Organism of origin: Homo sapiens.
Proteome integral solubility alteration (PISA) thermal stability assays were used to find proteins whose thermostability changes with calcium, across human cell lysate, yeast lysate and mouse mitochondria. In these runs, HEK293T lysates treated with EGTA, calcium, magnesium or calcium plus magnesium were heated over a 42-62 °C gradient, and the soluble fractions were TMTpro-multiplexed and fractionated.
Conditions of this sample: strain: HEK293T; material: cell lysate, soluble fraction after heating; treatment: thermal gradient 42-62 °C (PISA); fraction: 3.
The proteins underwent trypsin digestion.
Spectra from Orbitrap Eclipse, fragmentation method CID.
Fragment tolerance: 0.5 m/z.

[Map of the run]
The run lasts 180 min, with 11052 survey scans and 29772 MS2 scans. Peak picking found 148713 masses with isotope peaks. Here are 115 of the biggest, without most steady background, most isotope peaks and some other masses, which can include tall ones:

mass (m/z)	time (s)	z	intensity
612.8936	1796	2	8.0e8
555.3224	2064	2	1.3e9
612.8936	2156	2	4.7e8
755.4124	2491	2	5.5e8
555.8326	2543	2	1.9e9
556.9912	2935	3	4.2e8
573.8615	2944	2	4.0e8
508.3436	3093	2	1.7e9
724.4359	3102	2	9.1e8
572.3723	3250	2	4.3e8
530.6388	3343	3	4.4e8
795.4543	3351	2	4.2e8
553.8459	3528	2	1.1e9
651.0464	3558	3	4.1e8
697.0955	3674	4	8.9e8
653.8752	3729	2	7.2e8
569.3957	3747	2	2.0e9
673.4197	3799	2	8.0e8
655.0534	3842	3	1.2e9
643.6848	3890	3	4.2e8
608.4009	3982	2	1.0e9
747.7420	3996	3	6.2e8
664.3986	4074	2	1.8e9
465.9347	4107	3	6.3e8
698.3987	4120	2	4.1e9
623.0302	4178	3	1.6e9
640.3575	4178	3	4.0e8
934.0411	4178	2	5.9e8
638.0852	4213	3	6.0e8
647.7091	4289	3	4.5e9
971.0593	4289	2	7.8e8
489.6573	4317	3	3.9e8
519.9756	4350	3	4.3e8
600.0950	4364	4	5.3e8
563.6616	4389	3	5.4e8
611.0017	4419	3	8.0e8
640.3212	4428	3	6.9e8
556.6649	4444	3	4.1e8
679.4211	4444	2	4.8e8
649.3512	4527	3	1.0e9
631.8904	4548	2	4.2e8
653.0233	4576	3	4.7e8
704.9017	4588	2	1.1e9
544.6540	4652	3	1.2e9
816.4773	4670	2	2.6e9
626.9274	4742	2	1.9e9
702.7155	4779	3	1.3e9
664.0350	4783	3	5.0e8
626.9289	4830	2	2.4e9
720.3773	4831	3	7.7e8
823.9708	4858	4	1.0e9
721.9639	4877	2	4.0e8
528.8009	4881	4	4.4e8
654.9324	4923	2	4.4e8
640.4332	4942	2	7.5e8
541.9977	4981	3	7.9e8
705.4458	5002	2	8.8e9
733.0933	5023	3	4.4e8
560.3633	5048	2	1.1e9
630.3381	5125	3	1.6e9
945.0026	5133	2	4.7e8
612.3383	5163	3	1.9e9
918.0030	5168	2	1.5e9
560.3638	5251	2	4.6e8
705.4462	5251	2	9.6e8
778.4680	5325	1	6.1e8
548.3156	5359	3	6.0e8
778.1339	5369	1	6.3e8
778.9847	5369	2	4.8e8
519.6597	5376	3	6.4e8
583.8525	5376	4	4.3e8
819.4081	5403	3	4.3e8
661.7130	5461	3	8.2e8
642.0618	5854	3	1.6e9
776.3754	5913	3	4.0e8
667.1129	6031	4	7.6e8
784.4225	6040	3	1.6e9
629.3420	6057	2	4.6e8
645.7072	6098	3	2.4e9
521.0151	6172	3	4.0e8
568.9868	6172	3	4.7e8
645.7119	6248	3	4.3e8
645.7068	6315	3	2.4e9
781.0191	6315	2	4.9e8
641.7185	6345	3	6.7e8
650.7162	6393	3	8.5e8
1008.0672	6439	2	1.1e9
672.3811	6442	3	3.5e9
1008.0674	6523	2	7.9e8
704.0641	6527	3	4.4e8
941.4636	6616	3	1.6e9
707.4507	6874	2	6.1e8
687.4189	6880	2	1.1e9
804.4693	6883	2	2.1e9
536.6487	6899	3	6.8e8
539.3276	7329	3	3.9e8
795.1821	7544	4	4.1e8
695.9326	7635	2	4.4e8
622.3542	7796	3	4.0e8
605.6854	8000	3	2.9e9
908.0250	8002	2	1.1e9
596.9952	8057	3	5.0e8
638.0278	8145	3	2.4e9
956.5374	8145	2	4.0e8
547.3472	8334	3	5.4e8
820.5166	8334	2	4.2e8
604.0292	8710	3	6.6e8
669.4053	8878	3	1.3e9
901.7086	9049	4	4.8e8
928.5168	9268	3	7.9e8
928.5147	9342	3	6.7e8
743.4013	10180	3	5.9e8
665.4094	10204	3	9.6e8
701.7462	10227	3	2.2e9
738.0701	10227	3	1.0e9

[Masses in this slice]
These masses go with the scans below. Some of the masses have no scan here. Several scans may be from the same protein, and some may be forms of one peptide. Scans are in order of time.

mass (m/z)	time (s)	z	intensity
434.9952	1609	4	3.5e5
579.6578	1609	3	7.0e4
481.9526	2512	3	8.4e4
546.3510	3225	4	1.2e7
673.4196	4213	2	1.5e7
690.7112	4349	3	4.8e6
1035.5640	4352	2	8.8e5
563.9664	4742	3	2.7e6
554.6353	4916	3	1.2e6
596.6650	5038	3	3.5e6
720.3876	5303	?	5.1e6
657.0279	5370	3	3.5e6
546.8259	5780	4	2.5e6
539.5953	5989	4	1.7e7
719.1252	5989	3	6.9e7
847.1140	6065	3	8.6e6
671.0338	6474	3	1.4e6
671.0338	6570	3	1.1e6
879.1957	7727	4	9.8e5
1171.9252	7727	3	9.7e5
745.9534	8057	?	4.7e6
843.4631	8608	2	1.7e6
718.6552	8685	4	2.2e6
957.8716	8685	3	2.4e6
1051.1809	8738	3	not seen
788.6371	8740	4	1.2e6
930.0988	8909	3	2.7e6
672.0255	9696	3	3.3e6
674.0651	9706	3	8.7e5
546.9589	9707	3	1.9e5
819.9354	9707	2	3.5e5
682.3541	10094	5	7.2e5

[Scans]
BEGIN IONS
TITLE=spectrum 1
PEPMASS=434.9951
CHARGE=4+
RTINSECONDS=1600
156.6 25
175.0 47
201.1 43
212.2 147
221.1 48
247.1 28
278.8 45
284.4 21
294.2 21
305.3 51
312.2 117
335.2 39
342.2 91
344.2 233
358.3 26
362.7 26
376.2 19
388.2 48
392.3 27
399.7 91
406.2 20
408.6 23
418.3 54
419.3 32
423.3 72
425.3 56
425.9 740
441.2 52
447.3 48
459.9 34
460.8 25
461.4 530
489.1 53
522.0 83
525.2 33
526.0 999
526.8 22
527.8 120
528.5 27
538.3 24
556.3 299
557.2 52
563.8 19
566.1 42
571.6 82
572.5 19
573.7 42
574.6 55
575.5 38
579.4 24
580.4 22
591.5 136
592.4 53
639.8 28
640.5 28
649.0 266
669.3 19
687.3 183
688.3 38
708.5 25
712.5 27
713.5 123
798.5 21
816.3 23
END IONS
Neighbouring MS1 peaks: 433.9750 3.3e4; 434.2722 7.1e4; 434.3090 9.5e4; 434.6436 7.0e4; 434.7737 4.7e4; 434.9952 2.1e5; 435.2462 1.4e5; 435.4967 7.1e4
Possible sequences: {"(+304.21)-LK(+304.21)AEMDEHR": "confident"}
Protein: Serine/threonine-protein kinase TAO1 (TAOK1, Q7L7X3) (or a close relative)
Identified fragments: y1 +R at 175.0, y2 +H at 312.2, y3 +E at 441.2, y4 +D at 556.3, y4++ at 278.8, y5 +M at 687.3, y5++ at 344.2, y6 +E at 816.3, b1 +(+304.21)-L at 418.3, b2++ +K(+304.21) at 425.9, b3++ +A at 461.4, b4++ +E at 526.0, b5++ +M at 591.5, b6++ +D at 649.0, b7++ +E at 713.5, b8+++ +H at 522.0, y2-H2O at 294.2, y3-H2O at 423.3, y6-H2O++ at 399.7, y4 isotope at 557.2, y5 isotope at 688.3

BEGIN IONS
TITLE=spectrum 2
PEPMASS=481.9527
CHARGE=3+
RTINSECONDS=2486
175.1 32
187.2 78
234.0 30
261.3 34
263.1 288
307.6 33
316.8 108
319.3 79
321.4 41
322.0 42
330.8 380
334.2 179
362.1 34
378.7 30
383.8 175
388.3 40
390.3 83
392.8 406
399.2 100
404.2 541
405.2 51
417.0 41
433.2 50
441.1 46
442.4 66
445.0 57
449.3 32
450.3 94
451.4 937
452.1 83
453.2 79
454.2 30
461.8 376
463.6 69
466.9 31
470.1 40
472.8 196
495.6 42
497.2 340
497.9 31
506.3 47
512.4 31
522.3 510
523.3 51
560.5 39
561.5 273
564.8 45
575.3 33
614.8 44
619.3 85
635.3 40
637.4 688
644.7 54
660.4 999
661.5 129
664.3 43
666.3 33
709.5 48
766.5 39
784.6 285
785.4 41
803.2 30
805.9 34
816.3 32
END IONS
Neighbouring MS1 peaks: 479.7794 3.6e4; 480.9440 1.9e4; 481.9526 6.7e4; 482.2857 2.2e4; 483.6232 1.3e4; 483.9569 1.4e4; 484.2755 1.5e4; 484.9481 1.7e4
Possible sequences: {"(+304.21)-QQVFDAK(+304.21)": "confident"}
Protein: Tubulin beta chain (TUBB, P07437)
Identified fragments: y1 +K(+304.21) at 451.4, y2 +A at 522.3, y3 +D at 637.4, y4 +F at 784.6, y4++ at 392.8, y5++ +V at 442.4, b2 +(+304.21)-QQ at 561.5, b3 +V at 660.4, b3++ at 330.8, b4++ +F at 404.2, b5++ +D at 461.8, b6++ +A at 497.2, y3-H2O at 619.3, y4-H2O++ at 383.8, y2 isotope at 523.3, b3 isotope at 661.5

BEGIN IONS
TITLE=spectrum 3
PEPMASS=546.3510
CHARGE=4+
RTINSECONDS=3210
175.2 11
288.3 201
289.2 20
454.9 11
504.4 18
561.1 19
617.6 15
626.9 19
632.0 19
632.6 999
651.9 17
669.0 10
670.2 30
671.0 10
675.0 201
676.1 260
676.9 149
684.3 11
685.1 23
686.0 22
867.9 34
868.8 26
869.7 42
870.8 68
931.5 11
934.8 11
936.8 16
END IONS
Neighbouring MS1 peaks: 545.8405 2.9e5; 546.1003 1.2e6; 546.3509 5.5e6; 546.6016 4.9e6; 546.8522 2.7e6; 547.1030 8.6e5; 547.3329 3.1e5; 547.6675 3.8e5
Possible sequences: {"(+304.21)-GK(+304.21)NVLINK(+304.21)DIR": "confident"}
Protein: Calreticulin (CALR, P27797)
Identified fragments: y2 +IR at 288.3, b9+++ at 632.6, b10+++ +I at 670.2

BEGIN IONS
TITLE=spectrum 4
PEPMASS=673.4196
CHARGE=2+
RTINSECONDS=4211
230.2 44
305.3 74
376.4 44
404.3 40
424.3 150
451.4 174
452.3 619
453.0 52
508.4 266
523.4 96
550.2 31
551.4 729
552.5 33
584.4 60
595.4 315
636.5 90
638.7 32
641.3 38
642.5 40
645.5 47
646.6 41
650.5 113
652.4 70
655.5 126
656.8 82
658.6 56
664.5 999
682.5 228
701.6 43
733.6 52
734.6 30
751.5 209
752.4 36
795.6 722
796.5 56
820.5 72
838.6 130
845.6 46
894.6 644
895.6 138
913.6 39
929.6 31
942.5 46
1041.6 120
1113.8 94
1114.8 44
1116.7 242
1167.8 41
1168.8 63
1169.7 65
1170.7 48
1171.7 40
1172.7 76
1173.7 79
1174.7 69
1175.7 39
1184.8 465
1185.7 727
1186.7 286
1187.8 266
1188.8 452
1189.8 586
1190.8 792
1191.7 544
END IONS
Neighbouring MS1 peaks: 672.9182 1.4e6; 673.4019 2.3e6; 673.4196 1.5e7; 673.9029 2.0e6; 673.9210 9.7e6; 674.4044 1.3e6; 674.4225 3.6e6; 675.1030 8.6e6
Possible sequences: {"(+304.21)-FVLSSGK(+304.21)": "confident"}
Protein: Calreticulin (CALR, P27797)
Identified fragments: y1 +K(+304.21) at 451.4, y2 +G at 508.4, y3 +S at 595.4, y4 +S at 682.5, y5 +L at 795.6, y6 +V at 894.6, b1 +(+304.21)-F at 452.3, b2 +V at 551.4, b4 +LS at 751.5, b5 +S at 838.6, b4-H2O at 733.6, b5-H2O at 820.5, a1 at 424.3, a2 at 523.4, a3 at 636.5, b2 isotope at 552.5, b4-H2O isotope at 734.6, b4 isotope at 752.4, y5 isotope at 796.5

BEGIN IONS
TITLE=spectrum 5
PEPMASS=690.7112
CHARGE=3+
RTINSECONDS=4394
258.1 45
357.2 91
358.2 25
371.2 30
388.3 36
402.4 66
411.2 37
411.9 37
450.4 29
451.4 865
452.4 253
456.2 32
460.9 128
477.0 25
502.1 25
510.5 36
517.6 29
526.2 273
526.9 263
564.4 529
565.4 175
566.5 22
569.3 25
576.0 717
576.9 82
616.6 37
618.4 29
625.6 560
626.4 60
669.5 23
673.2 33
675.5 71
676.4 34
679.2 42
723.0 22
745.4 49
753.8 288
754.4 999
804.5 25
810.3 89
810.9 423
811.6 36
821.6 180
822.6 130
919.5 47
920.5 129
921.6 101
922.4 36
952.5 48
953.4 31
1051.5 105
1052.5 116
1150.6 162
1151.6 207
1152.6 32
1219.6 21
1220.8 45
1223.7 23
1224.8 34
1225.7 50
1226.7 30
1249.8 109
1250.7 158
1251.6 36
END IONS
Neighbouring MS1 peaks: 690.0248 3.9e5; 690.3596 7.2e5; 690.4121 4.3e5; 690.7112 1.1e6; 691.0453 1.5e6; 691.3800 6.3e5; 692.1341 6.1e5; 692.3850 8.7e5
Possible sequences: {"(+304.21)-DSAGDSDVVVQELK(+304.21)": "probable"}
Protein: Acetyl-coenzyme A synthetase 2-like, mitochondrial (ACSS1, Q9NUB1)
Identified fragments: y1 +K(+304.21) at 451.4, y2 +L at 564.4, y4 +QE at 821.6, y5 +V at 920.5, y5++ at 460.9, y6++ +V at 510.5, b7 at 952.5, b7++ at 477.0, b8 +V at 1051.5, b8++ at 526.2, b9 +V at 1150.6, b9++ at 576.0, b10 +V at 1249.8, b10++ at 625.6, b12++ +QE at 753.8, b13++ +L at 810.3, y3-H2O at 675.5, y4-NH3 at 804.5, y1 isotope at 452.4, y2 isotope at 565.4, b7 isotope at 953.4

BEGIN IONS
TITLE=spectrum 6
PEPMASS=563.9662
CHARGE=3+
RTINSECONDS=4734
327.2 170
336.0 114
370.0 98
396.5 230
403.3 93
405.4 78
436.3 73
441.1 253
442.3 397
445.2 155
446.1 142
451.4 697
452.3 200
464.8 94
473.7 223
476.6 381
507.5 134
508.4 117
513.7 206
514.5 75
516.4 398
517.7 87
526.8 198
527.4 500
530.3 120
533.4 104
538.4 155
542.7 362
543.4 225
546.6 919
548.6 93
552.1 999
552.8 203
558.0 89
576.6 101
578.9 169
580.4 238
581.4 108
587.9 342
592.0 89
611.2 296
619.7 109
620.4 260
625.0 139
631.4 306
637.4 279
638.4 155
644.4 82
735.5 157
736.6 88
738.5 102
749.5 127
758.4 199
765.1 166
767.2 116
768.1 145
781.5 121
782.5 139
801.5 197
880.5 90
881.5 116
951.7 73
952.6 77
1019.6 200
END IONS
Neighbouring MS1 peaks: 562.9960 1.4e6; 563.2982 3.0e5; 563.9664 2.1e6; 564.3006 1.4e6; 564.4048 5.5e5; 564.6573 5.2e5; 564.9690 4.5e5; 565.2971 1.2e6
Possible sequences: {"(+304.21)-HTQW(+31.99)GLDLLDR": "probable"}
Protein: Cdc42-interacting protein 4 (TRIP10, Q15642)
Identified fragments: y3 +LDR at 403.3, y4 +L at 516.4, y5 +D at 631.4, y7 +GL at 801.5, y8 +W(+31.99) at 1019.6, y10++ +TQ at 625.0, b1 +(+304.21)-H at 442.3, b2 +T at 543.4, b5++ +QW(+31.99)G at 473.7, b6++ +L at 530.3, b7++ +D at 587.9, b8++ +L at 644.4, b10++ +LD at 758.4, b4-H2O++ at 436.3

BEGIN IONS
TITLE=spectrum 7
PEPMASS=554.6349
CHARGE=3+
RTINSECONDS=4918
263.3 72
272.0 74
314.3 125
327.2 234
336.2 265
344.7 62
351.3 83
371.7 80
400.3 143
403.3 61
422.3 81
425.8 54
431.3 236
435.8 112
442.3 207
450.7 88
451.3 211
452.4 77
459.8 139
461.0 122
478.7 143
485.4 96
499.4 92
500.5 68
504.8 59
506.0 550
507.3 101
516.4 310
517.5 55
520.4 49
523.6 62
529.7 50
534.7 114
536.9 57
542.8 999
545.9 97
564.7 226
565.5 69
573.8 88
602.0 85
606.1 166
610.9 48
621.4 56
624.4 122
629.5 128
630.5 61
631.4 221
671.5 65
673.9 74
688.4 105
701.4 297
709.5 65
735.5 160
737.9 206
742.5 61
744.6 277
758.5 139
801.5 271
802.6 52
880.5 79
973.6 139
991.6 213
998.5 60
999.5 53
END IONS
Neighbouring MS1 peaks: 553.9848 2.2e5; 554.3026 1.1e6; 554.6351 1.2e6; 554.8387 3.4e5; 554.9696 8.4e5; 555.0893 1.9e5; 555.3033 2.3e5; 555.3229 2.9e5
Relative to scan 6, this peptide measures about 27.99 Da lighter. The peaks in common include scan 6's b1, y3, y4, y5 and y7. Moved by the same mass, divided by the ion's charge: that scan's b5++ to 459.8, b7++ to 573.8, y8 to 991.6, y10++ to 610.9.
Possible sequences: {"(+304.21)-HTQW(+3.99)GLDLLDR": "probable"}
Protein: Cdc42-interacting protein 4 (TRIP10, Q15642)
Identified fragments: y3 +LDR at 403.3, y4 +L at 516.4, y5 +D at 631.4, y7 +GL at 801.5, y8 +W(+3.99) at 991.6, y10++ +TQ at 610.9, b1 +(+304.21)-H at 442.3, b3 +TQ at 671.5, b3++ at 336.2, b4++ +W(+3.99) at 431.3, b5++ +G at 459.8, b7++ +LD at 573.8, y4-NH3 at 499.4, y8-H2O at 973.6, y10-H2O++ at 602.0, b6-H2O++ at 507.3, b8-H2O++ at 621.4, b10-H2O++ at 735.5, y6 or b10++ at 744.6, y4 isotope at 517.5, y7 isotope at 802.6

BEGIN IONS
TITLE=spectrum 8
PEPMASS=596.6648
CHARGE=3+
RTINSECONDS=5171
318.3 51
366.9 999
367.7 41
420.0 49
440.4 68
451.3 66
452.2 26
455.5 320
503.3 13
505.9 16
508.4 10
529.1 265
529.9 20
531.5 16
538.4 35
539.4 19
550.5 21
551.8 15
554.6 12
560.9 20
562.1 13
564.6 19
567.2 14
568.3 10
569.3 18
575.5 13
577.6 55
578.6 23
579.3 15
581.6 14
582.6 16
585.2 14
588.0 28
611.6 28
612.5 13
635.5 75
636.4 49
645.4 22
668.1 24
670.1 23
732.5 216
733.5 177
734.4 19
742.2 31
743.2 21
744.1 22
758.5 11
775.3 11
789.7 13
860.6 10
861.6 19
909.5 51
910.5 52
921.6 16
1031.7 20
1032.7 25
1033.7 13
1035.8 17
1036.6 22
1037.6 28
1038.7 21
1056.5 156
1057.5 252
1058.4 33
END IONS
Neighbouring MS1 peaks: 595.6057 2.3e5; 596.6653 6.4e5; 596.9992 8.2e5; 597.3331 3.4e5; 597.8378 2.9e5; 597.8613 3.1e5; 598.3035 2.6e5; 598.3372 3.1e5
Possible sequences: {"(+304.21)-DAFEAAFPPSK(+304.21)": "confident"}
Protein: E3 ubiquitin-protein ligase listerin (LTN1, O94822)
Identified fragments: y1 +K(+304.21) at 451.3, y2 +S at 538.4, y3 +P at 635.5, y3++ at 318.3, y4 +P at 732.5, y4++ at 366.9, y5++ +F at 440.4, b5++ at 420.0, b6 +A at 909.5, b6++ at 455.5, b7 +F at 1056.5, b7++ at 529.1, b8++ +P at 577.6, y1 isotope at 452.2

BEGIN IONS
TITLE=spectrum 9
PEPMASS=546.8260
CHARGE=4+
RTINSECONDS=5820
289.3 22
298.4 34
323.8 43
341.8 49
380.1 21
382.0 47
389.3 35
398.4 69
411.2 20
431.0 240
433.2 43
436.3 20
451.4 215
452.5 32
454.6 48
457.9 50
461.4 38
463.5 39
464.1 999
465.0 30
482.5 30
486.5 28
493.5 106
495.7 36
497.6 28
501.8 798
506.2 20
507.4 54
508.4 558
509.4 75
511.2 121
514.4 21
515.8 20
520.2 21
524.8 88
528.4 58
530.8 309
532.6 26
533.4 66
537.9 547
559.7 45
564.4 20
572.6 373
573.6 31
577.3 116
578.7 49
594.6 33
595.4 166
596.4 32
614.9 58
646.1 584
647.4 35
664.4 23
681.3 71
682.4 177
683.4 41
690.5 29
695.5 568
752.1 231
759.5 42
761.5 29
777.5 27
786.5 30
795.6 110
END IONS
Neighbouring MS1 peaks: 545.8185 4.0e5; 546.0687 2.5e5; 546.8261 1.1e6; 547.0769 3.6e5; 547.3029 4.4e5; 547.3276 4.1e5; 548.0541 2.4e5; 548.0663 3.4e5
Against scan 4, the neutral mass is about 838.45 Da heavier. Shared peaks include that scan's y1, y2, y3, y4 and y5.
Possible sequences: {"(+304.21)-SDFGK(+304.21)FVLSSGK(+304.21)": "confident"}
Protein: Calreticulin (CALR, P27797)
Identified fragments: y1 +K(+304.21) at 451.4, y2 +G at 508.4, y3 +S at 595.4, y4 +S at 682.4, y5 +L at 795.6, y9+++ at 511.2, b2 +(+304.21)-SD at 507.4, b5++ +FGK(+304.21) at 572.6, b6++ +F at 646.1, b7++ +V at 695.5, b8++ +L at 752.1, y4-H2O at 664.4, y5-H2O at 777.5, y1 isotope at 452.5, y2 isotope at 509.4, y3 isotope at 596.4

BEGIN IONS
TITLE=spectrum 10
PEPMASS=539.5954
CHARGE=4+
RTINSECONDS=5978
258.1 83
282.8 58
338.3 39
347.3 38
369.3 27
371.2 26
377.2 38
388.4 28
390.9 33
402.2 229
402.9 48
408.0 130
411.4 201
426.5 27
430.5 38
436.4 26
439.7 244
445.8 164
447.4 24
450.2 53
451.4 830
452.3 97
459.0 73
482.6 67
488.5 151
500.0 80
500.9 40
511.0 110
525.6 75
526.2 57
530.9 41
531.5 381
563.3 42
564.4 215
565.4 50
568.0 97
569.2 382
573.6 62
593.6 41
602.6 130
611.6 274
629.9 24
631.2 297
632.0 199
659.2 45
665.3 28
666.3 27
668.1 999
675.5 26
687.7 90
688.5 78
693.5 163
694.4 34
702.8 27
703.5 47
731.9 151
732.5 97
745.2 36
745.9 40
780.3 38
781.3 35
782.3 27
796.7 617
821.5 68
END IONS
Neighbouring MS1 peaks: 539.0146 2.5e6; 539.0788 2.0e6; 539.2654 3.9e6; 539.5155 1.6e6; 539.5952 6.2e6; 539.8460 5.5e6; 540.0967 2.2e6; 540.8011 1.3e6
Possible sequences: {"(+304.21)-K(+304.21)LGINSLQELK(+304.21)": "confident"}
Protein: Tumor protein D52 (TPD52, P55327)
Identified fragments: y1 +K(+304.21) at 451.4, y2 +L at 564.4, y3 +E at 693.5, y4 +Q at 821.5, y4++ at 411.4, b4++ at 511.0, b5++ +N at 568.0, b6++ +S at 611.6, b7++ +L at 668.1, b8++ +Q at 731.9, b9++ +E at 796.7, y3-H2O at 675.5, b6-H2O++ at 602.6, y1 isotope at 452.3, y2 isotope at 565.4, y3 isotope at 694.4

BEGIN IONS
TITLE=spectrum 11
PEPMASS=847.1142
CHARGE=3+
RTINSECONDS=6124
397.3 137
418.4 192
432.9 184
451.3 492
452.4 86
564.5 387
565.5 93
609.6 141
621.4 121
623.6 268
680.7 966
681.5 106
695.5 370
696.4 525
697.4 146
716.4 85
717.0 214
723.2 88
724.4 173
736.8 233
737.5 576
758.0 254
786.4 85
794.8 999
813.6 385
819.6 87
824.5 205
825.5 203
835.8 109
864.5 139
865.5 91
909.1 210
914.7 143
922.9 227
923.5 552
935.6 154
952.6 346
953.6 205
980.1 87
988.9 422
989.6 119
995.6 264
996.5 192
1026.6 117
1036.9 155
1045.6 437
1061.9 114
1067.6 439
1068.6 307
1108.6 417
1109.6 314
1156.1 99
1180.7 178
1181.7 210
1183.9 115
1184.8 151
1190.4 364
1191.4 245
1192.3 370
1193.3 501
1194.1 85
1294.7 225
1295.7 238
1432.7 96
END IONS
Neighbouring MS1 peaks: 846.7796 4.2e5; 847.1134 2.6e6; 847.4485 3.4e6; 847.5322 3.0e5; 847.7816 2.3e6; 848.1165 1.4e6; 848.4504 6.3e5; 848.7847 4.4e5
Possible sequences: {"(+304.21)-YNNPAMLHNIDQEMLK(+304.21)": "confident"}
Protein: COP9 signalosome complex subunit 3 (COPS3, Q9UNS2)
Identified fragments: y1 +K(+304.21) at 451.3, y2 +L at 564.5, y3 +M at 695.5, y4 +E at 824.5, y5 +Q at 952.6, y6 +D at 1067.6, y7 +I at 1180.7, y8 +N at 1294.7, y9++ +H at 716.4, b3 +(+304.21)-YNN at 696.4, b5 +PA at 864.5, b6 +M at 995.6, b7 +L at 1108.6, b8++ +H at 623.6, b9++ +N at 680.7, b10++ +I at 736.8, b11++ +D at 794.8, b14++ +QEM at 988.9, y5-NH3 at 935.6, b13++ or y13++ at 922.9, y1 isotope at 452.4, y2 isotope at 565.5, b3 isotope at 697.4, b5 isotope at 865.5, y5 isotope at 953.6, b6 isotope at 996.5, y6 isotope at 1068.6, b7 isotope at 1109.6

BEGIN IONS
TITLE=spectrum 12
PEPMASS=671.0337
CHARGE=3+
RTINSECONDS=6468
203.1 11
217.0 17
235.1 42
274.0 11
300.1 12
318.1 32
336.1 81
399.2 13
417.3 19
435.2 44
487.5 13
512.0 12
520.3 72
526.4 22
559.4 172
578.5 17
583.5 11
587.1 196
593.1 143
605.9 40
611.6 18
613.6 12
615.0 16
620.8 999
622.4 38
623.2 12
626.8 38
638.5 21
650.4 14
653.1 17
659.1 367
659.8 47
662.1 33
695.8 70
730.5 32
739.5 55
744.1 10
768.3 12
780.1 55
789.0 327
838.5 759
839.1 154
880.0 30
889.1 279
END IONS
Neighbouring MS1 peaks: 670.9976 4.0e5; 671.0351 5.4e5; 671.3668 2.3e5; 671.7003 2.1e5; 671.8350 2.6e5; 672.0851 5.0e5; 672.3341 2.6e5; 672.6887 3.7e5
Possible sequences: {"(+304.21)-K(+304.21)TEEFFSVVTTD": "confident"}
Protein: Isoform 2 of Nuclear receptor coactivator 1 (NCOA1, Q15788-2)
Identified fragments: y2 +TD at 235.1, y3 +T at 336.1, y4 +V at 435.2, y7 +FSV at 768.3, b5++ at 622.4, b6++ +F at 695.8, b7++ +S at 739.5, b8++ +V at 789.0, b10++ +VT at 889.1, y3-H2O at 318.1, b7-H2O++ at 730.5, b10-H2O++ at 880.0, b2 or b9++ at 838.5

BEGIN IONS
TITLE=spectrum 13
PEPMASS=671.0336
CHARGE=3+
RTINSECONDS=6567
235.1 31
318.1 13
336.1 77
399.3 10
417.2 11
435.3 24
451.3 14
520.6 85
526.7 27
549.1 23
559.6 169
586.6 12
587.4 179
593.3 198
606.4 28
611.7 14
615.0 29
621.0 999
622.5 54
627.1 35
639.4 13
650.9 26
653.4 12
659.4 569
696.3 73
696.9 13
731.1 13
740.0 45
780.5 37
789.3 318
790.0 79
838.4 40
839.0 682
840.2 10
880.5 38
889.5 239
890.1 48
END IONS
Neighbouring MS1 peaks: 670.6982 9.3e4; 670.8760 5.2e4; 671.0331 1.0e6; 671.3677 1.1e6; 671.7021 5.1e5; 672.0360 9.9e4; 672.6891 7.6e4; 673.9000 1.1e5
Same precursor as scan 12, but 2 min later. The peaks in common include scan 12's b5++, b8++, b10++, y2, y3 and y4.
Possible sequences: {"(+304.21)-K(+304.21)TEEFFSVVTTD": "confident"}
Protein: Isoform 2 of Nuclear receptor coactivator 1 (NCOA1, Q15788-2)
Identified fragments: y2 +TD at 235.1, y3 +T at 336.1, y4 +V at 435.3, y6 +SV at 621.0, b4++ at 549.1, b5++ +F at 622.5, b8++ +FSV at 789.3, b10++ +VT at 889.5

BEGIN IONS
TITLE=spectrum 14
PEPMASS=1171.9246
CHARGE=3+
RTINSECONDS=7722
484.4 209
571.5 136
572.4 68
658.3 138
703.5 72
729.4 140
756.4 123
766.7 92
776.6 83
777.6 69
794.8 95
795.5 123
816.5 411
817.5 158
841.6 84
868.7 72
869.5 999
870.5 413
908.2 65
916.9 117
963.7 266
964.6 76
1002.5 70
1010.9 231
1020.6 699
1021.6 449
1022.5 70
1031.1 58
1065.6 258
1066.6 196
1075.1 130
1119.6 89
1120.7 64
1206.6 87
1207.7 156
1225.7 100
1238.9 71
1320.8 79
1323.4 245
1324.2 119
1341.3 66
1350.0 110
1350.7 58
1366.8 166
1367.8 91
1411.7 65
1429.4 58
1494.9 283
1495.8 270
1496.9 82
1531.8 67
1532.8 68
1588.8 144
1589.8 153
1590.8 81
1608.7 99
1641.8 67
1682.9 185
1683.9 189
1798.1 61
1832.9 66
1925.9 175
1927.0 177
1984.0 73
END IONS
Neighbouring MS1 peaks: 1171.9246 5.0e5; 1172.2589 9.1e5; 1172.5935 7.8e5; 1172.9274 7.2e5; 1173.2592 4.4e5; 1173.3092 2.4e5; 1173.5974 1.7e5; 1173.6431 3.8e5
Possible sequences: {"(+304.21)-SYSNIPVTSLQGMNEGPNNSVGFSASSPVLR": "confident"}
Protein: Isoform 2 of Nuclear receptor coactivator 1 (NCOA1, Q15788-2) (or a close relative)
Identified fragments: y4 at 484.4, y5 +S at 571.5, y6 +S at 658.3, y7 +A at 729.4, y8 +S at 816.5, y10 +GF at 1020.6, y11 +V at 1119.6, y12 +S at 1206.6, y13 +N at 1320.8, y15 +PN at 1531.8, y15++ at 766.7, y16 +G at 1588.8, y16++ at 794.8, y18++ +NE at 916.9, y20++ +GM at 1010.9, y26++ at 1323.4, b4 at 756.4, b5 +I at 869.5, b7 +PV at 1065.6, b10 +TSL at 1366.8, b11 +Q at 1494.9, b12++ +G at 776.6, b13 +M at 1682.9, b15 +NE at 1925.9, b15++ at 963.7, b23++ at 1350.0, y10-H2O at 1002.5, y5 isotope at 572.4, y8 isotope at 817.5, b5 isotope at 870.5, y10 isotope at 1021.6, b7 isotope at 1066.6, y11 isotope at 1120.7, b10 isotope at 1367.8, b11 isotope at 1495.8, y15 isotope at 1532.8, y16 isotope at 1589.8, b13 isotope at 1683.9, b15 isotope at 1927.0

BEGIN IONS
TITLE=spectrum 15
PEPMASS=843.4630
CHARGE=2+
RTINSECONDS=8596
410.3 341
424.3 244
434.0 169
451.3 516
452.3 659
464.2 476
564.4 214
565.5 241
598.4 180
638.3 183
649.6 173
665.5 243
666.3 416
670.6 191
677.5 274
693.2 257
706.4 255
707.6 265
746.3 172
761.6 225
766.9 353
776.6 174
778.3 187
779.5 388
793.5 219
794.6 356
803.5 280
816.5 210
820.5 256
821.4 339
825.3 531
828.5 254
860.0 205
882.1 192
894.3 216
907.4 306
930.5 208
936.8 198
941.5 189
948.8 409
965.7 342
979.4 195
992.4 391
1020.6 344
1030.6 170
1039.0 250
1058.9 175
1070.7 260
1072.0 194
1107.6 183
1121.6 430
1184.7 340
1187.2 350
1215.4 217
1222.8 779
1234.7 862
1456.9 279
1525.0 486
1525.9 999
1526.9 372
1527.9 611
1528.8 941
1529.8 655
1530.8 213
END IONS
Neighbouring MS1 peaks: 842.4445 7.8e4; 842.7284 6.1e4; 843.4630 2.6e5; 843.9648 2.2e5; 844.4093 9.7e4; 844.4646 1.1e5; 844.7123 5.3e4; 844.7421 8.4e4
Possible sequences: {"(+304.21)-FLTLSLQDMASR": "confident"}
Protein: COP9 signalosome complex subunit 3 (COPS3, Q9UNS2)
Identified fragments: y4 at 464.2, y7 +LQD at 820.5, y8 +S at 907.4, y9 +L at 1020.6, y10 +T at 1121.6, y11 +L at 1234.7, b1 +(+304.21)-F at 452.3, b2 +L at 565.5, b3 +T at 666.3, b4 +L at 779.5, b7 +SLQ at 1107.6, b8 +D at 1222.8, b4-H2O at 761.6, a1 at 424.3, a3 at 638.3

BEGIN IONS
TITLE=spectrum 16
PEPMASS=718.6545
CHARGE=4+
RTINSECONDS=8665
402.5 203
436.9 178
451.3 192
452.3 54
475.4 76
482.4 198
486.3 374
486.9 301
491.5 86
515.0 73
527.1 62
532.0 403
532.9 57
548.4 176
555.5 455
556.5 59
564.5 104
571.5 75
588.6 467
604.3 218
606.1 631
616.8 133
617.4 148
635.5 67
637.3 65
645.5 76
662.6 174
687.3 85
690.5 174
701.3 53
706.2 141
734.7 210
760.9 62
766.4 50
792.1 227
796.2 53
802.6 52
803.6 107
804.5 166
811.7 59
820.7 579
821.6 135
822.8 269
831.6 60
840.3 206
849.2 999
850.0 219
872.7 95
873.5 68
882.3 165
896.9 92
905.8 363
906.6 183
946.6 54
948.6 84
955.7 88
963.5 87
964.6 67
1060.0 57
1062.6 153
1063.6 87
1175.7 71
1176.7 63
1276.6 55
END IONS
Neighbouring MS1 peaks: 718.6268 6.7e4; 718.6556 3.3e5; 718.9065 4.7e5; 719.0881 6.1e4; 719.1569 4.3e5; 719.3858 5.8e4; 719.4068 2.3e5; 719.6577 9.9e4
Possible sequences: {"(+304.21)-GITNLC(+57.02)VIGGDGSLTGANLFRK(+304.21)": "confident"}
Protein: ATP-dependent 6-phosphofructokinase, platelet type (PFKP, Q01813)
Identified fragments: y1 +K(+304.21) at 451.3, y5++ at 491.5, y6++ +A at 527.1, y7++ +G at 555.5, y8++ +T at 606.1, y9++ +L at 662.6, y10++ +S at 706.2, y11++ +G at 734.7, y12++ +D at 792.1, y13++ +G at 820.7, y14++ +G at 849.2, y15++ +I at 905.8, y15+++ at 604.3, y16+++ +V at 637.3, b2 +(+304.21)-GI at 475.4, b5 +TNL at 803.6, b5++ at 402.5, b6 +C(+57.02) at 963.5, b7 +V at 1062.6, b7++ at 532.0, b8 +I at 1175.7, b15++ at 882.3, a3 at 548.4, b4 or y17+++ at 690.5, y1 isotope at 452.3, b7 isotope at 1063.6, b8 isotope at 1176.7

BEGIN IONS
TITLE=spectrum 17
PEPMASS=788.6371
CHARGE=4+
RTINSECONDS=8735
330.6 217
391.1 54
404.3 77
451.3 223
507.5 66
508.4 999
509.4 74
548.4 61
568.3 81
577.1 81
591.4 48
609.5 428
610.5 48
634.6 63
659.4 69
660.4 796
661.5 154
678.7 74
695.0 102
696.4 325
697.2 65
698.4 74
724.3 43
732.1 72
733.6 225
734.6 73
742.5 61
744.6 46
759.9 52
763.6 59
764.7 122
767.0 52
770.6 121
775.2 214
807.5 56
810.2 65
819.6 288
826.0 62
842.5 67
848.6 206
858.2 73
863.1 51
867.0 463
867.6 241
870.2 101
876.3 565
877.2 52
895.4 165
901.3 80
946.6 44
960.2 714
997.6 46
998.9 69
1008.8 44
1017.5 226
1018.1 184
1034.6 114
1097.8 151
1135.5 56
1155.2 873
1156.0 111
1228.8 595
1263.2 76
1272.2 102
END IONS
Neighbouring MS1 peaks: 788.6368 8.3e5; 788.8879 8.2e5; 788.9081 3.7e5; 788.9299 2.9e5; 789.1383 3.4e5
Possible sequences: {"(+304.21)-DTLVWDTPYHTVWDC(+57.02)DFSTGK(+304.21)": "confident"}
Protein: Acetyl-coenzyme A synthetase 2-like, mitochondrial (ACSS1, Q9NUB1)
Identified fragments: y1 +K(+304.21) at 451.3, y2 +G at 508.4, y3 +T at 609.5, y4 +S at 696.4, y10++ at 759.9, b4 at 733.6, b6 +WD at 1034.6, b7 +T at 1135.5, b10++ +PYH at 767.0, b12++ +TV at 867.0, b13++ +W at 960.2, b14++ +D at 1017.5, b15++ +C(+57.02) at 1097.8, b16++ +D at 1155.2, b17++ +F at 1228.8, b18++ +S at 1272.2, y3-H2O at 591.4, y12-H2O++ at 870.2, b18-H2O++ at 1263.2, y2 isotope at 509.4, y3 isotope at 610.5, y4 isotope at 697.2, b4 isotope at 734.6

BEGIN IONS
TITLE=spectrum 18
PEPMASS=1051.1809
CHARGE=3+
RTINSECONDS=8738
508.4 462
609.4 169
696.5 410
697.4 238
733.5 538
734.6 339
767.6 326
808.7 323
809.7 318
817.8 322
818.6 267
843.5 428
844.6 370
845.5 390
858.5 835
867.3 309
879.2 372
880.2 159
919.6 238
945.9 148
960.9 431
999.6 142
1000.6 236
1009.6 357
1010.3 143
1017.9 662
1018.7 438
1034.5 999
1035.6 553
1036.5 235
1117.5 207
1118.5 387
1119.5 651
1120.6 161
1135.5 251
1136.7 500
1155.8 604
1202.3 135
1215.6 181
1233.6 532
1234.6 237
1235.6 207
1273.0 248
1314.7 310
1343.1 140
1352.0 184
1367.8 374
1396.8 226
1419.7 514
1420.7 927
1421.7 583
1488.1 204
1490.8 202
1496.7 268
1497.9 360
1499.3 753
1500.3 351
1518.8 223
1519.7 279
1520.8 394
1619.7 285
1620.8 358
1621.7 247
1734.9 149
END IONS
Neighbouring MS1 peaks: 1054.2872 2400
The same neutral mass as scan 17, at another charge and at about the same time. Shared peaks include scan 17's b4, b6, b7, b12++, b14++, y2, y3 and y4.
Possible sequences: {"(+304.21)-DTLVWDTPYHTVWDC(+57.02)DFSTGK(+304.21)": "confident"}
Protein: Acetyl-coenzyme A synthetase 2-like, mitochondrial (ACSS1, Q9NUB1)
Identified fragments: y2 +GK(+304.21) at 508.4, y3 +T at 609.4, y4 +S at 696.5, y5 +F at 843.5, y7 +C(+57.02)D at 1118.5, y8 +D at 1233.6, y9 +W at 1419.7, y10 +V at 1518.8, y11 +T at 1619.7, y12++ +H at 879.2, y13++ +Y at 960.9, y16++ +DTP at 1117.5, b4 at 733.5, b5 +W at 919.6, b6 +D at 1034.5, b7 +T at 1135.5, b11++ at 817.8, b12++ +V at 867.3, b14++ +WD at 1017.9, y8-H2O at 1215.6, y4 isotope at 697.4, b6 isotope at 1035.6, y8 isotope at 1234.6, y11 isotope at 1620.8

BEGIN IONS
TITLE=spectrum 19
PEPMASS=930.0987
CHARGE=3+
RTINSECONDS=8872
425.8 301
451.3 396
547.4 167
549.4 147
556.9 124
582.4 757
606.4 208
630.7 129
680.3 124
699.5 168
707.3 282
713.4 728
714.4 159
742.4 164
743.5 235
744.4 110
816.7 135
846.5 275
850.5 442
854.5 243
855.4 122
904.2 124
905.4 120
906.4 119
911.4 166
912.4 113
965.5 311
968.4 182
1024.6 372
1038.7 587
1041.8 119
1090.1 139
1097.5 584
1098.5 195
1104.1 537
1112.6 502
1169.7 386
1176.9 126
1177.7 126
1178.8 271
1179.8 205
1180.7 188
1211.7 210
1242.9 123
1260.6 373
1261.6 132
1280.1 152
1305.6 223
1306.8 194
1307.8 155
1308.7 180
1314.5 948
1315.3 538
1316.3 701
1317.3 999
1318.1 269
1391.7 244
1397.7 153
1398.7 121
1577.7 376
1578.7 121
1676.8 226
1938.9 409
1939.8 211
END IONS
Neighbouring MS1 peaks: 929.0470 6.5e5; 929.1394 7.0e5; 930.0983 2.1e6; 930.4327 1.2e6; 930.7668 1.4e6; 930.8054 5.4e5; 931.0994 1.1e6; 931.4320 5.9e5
Possible sequences: {"(+304.21)-NQC(+57.02)FGGEYMGEVFDHMMK(+304.21)": "confident"}
Protein: Ubiquitin carboxyl-terminal hydrolase 9X (USP9X, Q93008) (or a close relative)
Identified fragments: y1 +K(+304.21) at 451.3, y2 +M at 582.4, y3 +M at 713.4, y4 +H at 850.5, y4++ at 425.8, y5 +D at 965.5, y6 +F at 1112.6, y6++ at 556.9, y7 +V at 1211.7, y7++ at 606.4, y9 +GE at 1397.7, y9++ at 699.5, y11++ +YM at 846.5, y15++ at 1041.8, b2 +(+304.21)-NQ at 547.4, b3 +C(+57.02) at 707.3, b4 +F at 854.5, b7 +GGE at 1097.5, b7++ at 549.4, b8 +Y at 1260.6, b9 +M at 1391.7, b11 +GE at 1577.7, b12 +V at 1676.8, b14 +FD at 1938.9, b15++ +H at 1038.7, b16++ +M at 1104.1, b17++ +M at 1169.7, b5 or y12++ at 911.4, b6 or y14++ at 968.4, y3 isotope at 714.4, b4 isotope at 855.4, b7 isotope at 1098.5, b8 isotope at 1261.6, y9 isotope at 1398.7, b11 isotope at 1578.7, b14 isotope at 1939.8

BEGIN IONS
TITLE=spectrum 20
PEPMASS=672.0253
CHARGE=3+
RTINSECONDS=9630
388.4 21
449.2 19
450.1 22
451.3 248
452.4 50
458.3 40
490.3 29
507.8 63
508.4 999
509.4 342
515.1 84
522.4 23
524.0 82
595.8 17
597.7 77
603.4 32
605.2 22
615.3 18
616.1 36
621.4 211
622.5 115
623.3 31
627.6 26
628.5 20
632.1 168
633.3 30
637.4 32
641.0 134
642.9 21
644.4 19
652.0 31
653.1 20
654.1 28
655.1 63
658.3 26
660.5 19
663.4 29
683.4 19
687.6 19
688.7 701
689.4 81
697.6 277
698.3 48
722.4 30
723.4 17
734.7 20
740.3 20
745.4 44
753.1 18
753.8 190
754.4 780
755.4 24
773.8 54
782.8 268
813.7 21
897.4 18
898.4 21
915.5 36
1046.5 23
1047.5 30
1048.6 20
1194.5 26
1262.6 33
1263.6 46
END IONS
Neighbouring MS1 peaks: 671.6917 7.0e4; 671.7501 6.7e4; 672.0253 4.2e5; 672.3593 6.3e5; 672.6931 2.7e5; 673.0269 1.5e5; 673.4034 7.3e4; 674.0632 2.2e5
Possible sequences: {"(+304.21)-C(+57.02)YADTMFSLLGK(+304.21)": "confident"}
Protein: Thiopurine S-methyltransferase (TPMT, P51580)
Identified fragments: y1 +K(+304.21) at 451.3, y2 +G at 508.4, y3 +L at 621.4, y9++ at 658.3, b5 at 915.5, b6 +M at 1046.5, b6++ at 524.0, b8++ +FS at 641.0, b9++ +L at 697.6, b10++ +L at 753.8, b11++ +G at 782.8, y2-H2O at 490.3, y3-H2O at 603.4, b8-H2O at 1262.6, b8-H2O++ at 632.1, b9-H2O++ at 688.7, y1 isotope at 452.4, y2 isotope at 509.4, y3 isotope at 622.5

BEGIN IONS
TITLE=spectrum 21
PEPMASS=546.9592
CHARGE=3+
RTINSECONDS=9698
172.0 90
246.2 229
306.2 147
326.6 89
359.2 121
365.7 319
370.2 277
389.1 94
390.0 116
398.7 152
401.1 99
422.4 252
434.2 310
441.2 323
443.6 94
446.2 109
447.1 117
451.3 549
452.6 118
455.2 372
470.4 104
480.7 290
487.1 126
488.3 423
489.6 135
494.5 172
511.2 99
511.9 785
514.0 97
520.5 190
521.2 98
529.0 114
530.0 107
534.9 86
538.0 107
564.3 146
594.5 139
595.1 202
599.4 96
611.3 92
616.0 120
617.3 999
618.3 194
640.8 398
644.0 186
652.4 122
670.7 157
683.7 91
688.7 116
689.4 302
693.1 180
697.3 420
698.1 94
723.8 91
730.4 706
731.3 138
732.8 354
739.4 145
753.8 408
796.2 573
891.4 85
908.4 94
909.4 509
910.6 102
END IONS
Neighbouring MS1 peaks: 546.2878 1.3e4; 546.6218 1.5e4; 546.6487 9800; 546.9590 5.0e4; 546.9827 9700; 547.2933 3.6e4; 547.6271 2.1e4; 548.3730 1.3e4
Possible sequences: {"(+304.21)-EW(+31.99)SGLLEELAR": "probable"}
Protein: ATP-dependent 6-phosphofructokinase, platelet type (PFKP, Q01813)
Identified fragments: y2 +AR at 246.2, y3 +L at 359.2, y4 +E at 488.3, y5 +E at 617.3, y6 +L at 730.4, y6++ at 365.7, y7++ +L at 422.4, y9++ +SG at 494.5, b1 +(+304.21)-E at 434.2, b2 +W(+31.99) at 652.4, b3 +S at 739.4, b5 +GL at 909.4, b5++ at 455.2, b6++ +L at 511.9, b8++ +EE at 640.8, b9++ +L at 697.3, b10++ +A at 732.8, b5-H2O at 891.4, y5 isotope at 618.3, y6 isotope at 731.3, b5 isotope at 910.6

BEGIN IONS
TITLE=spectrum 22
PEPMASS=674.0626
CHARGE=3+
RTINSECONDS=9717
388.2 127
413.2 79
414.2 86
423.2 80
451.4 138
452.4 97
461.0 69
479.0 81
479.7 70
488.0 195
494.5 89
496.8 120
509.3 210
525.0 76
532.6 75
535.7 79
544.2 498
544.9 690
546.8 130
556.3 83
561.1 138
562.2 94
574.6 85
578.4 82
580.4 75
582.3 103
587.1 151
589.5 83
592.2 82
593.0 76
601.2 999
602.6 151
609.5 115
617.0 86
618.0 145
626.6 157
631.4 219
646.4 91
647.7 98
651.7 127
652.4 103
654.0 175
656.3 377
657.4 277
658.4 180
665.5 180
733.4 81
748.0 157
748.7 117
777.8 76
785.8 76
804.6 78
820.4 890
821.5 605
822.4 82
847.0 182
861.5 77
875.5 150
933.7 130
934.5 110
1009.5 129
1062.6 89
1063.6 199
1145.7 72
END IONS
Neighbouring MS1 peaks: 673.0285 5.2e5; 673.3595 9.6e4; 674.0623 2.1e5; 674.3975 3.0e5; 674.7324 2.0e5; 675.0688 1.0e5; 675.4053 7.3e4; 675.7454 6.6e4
Possible sequences: {"AIDLLK(+304.21)EIYTNLGPR": "confident"}
Protein: Ubiquitin carboxyl-terminal hydrolase 9X (USP9X, Q93008) (or a close relative)
Identified fragments: y5 at 556.3, y7 +YT at 820.4, y8 +I at 933.7, y9 +E at 1062.6, y10++ +K(+304.21) at 748.0, y11++ +L at 804.6, y12+++ +L at 574.6, b4 at 413.2, b6++ +LK(+304.21) at 479.7, b7++ +E at 544.2, b8++ +I at 601.2, b12++ at 847.0, b13++ +G at 875.5, y7 isotope at 821.5

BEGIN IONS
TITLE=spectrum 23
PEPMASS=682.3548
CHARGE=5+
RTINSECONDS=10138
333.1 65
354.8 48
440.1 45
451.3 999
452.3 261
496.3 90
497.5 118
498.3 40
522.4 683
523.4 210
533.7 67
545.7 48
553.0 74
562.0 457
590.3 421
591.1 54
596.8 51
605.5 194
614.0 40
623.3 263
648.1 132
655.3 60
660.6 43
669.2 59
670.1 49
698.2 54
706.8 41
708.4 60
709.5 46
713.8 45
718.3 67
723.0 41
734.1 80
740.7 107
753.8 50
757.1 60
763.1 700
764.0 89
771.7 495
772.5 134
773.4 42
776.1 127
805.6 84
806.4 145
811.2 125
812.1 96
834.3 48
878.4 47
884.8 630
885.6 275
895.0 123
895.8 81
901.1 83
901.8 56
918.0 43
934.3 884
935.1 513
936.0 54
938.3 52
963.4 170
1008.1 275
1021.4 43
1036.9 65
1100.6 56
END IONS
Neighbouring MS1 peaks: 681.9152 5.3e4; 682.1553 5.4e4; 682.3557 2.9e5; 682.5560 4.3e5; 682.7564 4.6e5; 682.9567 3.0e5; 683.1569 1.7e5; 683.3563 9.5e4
Possible sequences: {"(+304.21)-SGPFGQIFRPDN(+0.98)FVFGQSGAGNNWAK(+304.21)": "likely", "(+304.21)-SGPFGQIFRPDNFVFGQSGAGNN(+0.98)WAK(+304.21)": "unlikely", "(+304.21)-SGPFGQIFRPDNFVFGQSGAGN(+0.98)NWAK(+304.21)": "unlikely"}
Protein: Tubulin beta chain (TUBB, P07437) (or a close relative)
Identified fragments, assuming the first: y1 +K(+304.21) at 451.3, y2 +A at 522.4, y3 +W at 708.4, y3++ at 354.8, y6++ +GNN at 497.5, y19+++ at 806.4, b6 at 878.4, b7++ +I at 496.3, b9++ +FR at 648.1, b13++ at 884.8, b14++ +V at 934.3, b15++ +F at 1008.1, b17++ +GQ at 1100.6, y1 isotope at 452.3, y2 isotope at 523.4

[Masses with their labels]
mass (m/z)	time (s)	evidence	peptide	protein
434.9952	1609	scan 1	(+304.21)-LK(+304.21)AEMDEHR	TAOK1 (or a close relative)
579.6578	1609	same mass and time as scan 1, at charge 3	(+304.21)-LK(+304.21)AEMDEHR	TAOK1 (or a close relative)
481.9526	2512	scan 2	(+304.21)-QQVFDAK(+304.21)	TUBB
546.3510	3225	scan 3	(+304.21)-GK(+304.21)NVLINK(+304.21)DIR	CALR
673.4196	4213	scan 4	(+304.21)-FVLSSGK(+304.21)	CALR
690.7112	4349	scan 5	(+304.21)-DSAGDSDVVVQELK(+304.21)	ACSS1
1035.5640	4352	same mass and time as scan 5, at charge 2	(+304.21)-DSAGDSDVVVQELK(+304.21)	ACSS1
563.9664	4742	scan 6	(+304.21)-HTQW(+31.99)GLDLLDR	TRIP10
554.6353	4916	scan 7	(+304.21)-HTQW(+3.99)GLDLLDR	TRIP10
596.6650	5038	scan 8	(+304.21)-DAFEAAFPPSK(+304.21)	LTN1
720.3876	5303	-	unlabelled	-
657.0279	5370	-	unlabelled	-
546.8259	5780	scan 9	(+304.21)-SDFGK(+304.21)FVLSSGK(+304.21)	CALR
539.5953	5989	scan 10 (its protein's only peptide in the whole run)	(+304.21)-K(+304.21)LGINSLQELK(+304.21)	TPD52 (rests on one peptide)
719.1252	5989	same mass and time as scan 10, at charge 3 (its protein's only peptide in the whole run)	(+304.21)-K(+304.21)LGINSLQELK(+304.21)	TPD52 (rests on one peptide)
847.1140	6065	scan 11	(+304.21)-YNNPAMLHNIDQEMLK(+304.21)	COPS3
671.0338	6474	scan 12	(+304.21)-K(+304.21)TEEFFSVVTTD	NCOA1
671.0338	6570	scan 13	(+304.21)-K(+304.21)TEEFFSVVTTD	NCOA1
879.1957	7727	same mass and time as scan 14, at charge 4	(+304.21)-SYSNIPVTSLQGMNEGPNNSVGFSASSPVLR	NCOA1 (or a close relative)
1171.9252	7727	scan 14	(+304.21)-SYSNIPVTSLQGMNEGPNNSVGFSASSPVLR	NCOA1 (or a close relative)
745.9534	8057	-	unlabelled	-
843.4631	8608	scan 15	(+304.21)-FLTLSLQDMASR	COPS3
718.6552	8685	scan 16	(+304.21)-GITNLC(+57.02)VIGGDGSLTGANLFRK(+304.21)	PFKP
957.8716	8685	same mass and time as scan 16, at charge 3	(+304.21)-GITNLC(+57.02)VIGGDGSLTGANLFRK(+304.21)	PFKP
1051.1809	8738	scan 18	(+304.21)-DTLVWDTPYHTVWDC(+57.02)DFSTGK(+304.21)	ACSS1
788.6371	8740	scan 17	(+304.21)-DTLVWDTPYHTVWDC(+57.02)DFSTGK(+304.21)	ACSS1
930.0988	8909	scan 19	(+304.21)-NQC(+57.02)FGGEYMGEVFDHMMK(+304.21)	USP9X (or a close relative)
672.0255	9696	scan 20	(+304.21)-C(+57.02)YADTMFSLLGK(+304.21)	TPMT
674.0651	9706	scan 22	AIDLLK(+304.21)EIYTNLGPR	USP9X (or a close relative)
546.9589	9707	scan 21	(+304.21)-EW(+31.99)SGLLEELAR	PFKP
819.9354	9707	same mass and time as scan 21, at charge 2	(+304.21)-EW(+31.99)SGLLEELAR	PFKP
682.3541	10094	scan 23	(+304.21)-SGPFGQIFRPDN(+0.98)FVFGQSGAGNNWAK(+304.21) (site uncertain)	TUBB (or a close relative)

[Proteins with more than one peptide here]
- Scans 2 and 23: 2 peptides of Tubulin beta chain (TUBB, P07437). These scans cover residues 78-103 and 291-297 of its 444 residues. 1 of the peptides could also come from a close relative.
- Scans 3, 4 and 9: 3 peptides of Calreticulin (CALR, P27797). These scans cover residues 44-55 and 152-162 of its 417 residues.
- Scans 5, 17 and 18: 2 peptides of Acetyl-coenzyme A synthetase 2-like, mitochondrial (ACSS1, Q9NUB1). These scans cover residues 79-99 and 600-613 of its 689 residues.
- Scans 11 and 15: 2 peptides of COP9 signalosome complex subunit 3 (COPS3, Q9UNS2). These scans cover residues 314-325 and 367-382 of its 423 residues.
- Scans 12, 13 and 14: 2 peptides of Isoform 2 of Nuclear receptor coactivator 1 (NCOA1, Q15788-2). These scans cover residues 532-562 and 1388-1399 of its 1399 residues. 1 of the peptides could also come from a close relative.
- Scans 16 and 21: 2 peptides of ATP-dependent 6-phosphofructokinase, platelet type (PFKP, Q01813). These scans cover residues 118-150 of its 784 residues.
- Scans 19 and 22: 2 peptides of Ubiquitin carboxyl-terminal hydrolase 9X (USP9X, Q93008). These scans cover residues 789-803 and 1918-1935 of its 2554 residues. Each could also come from a close relative.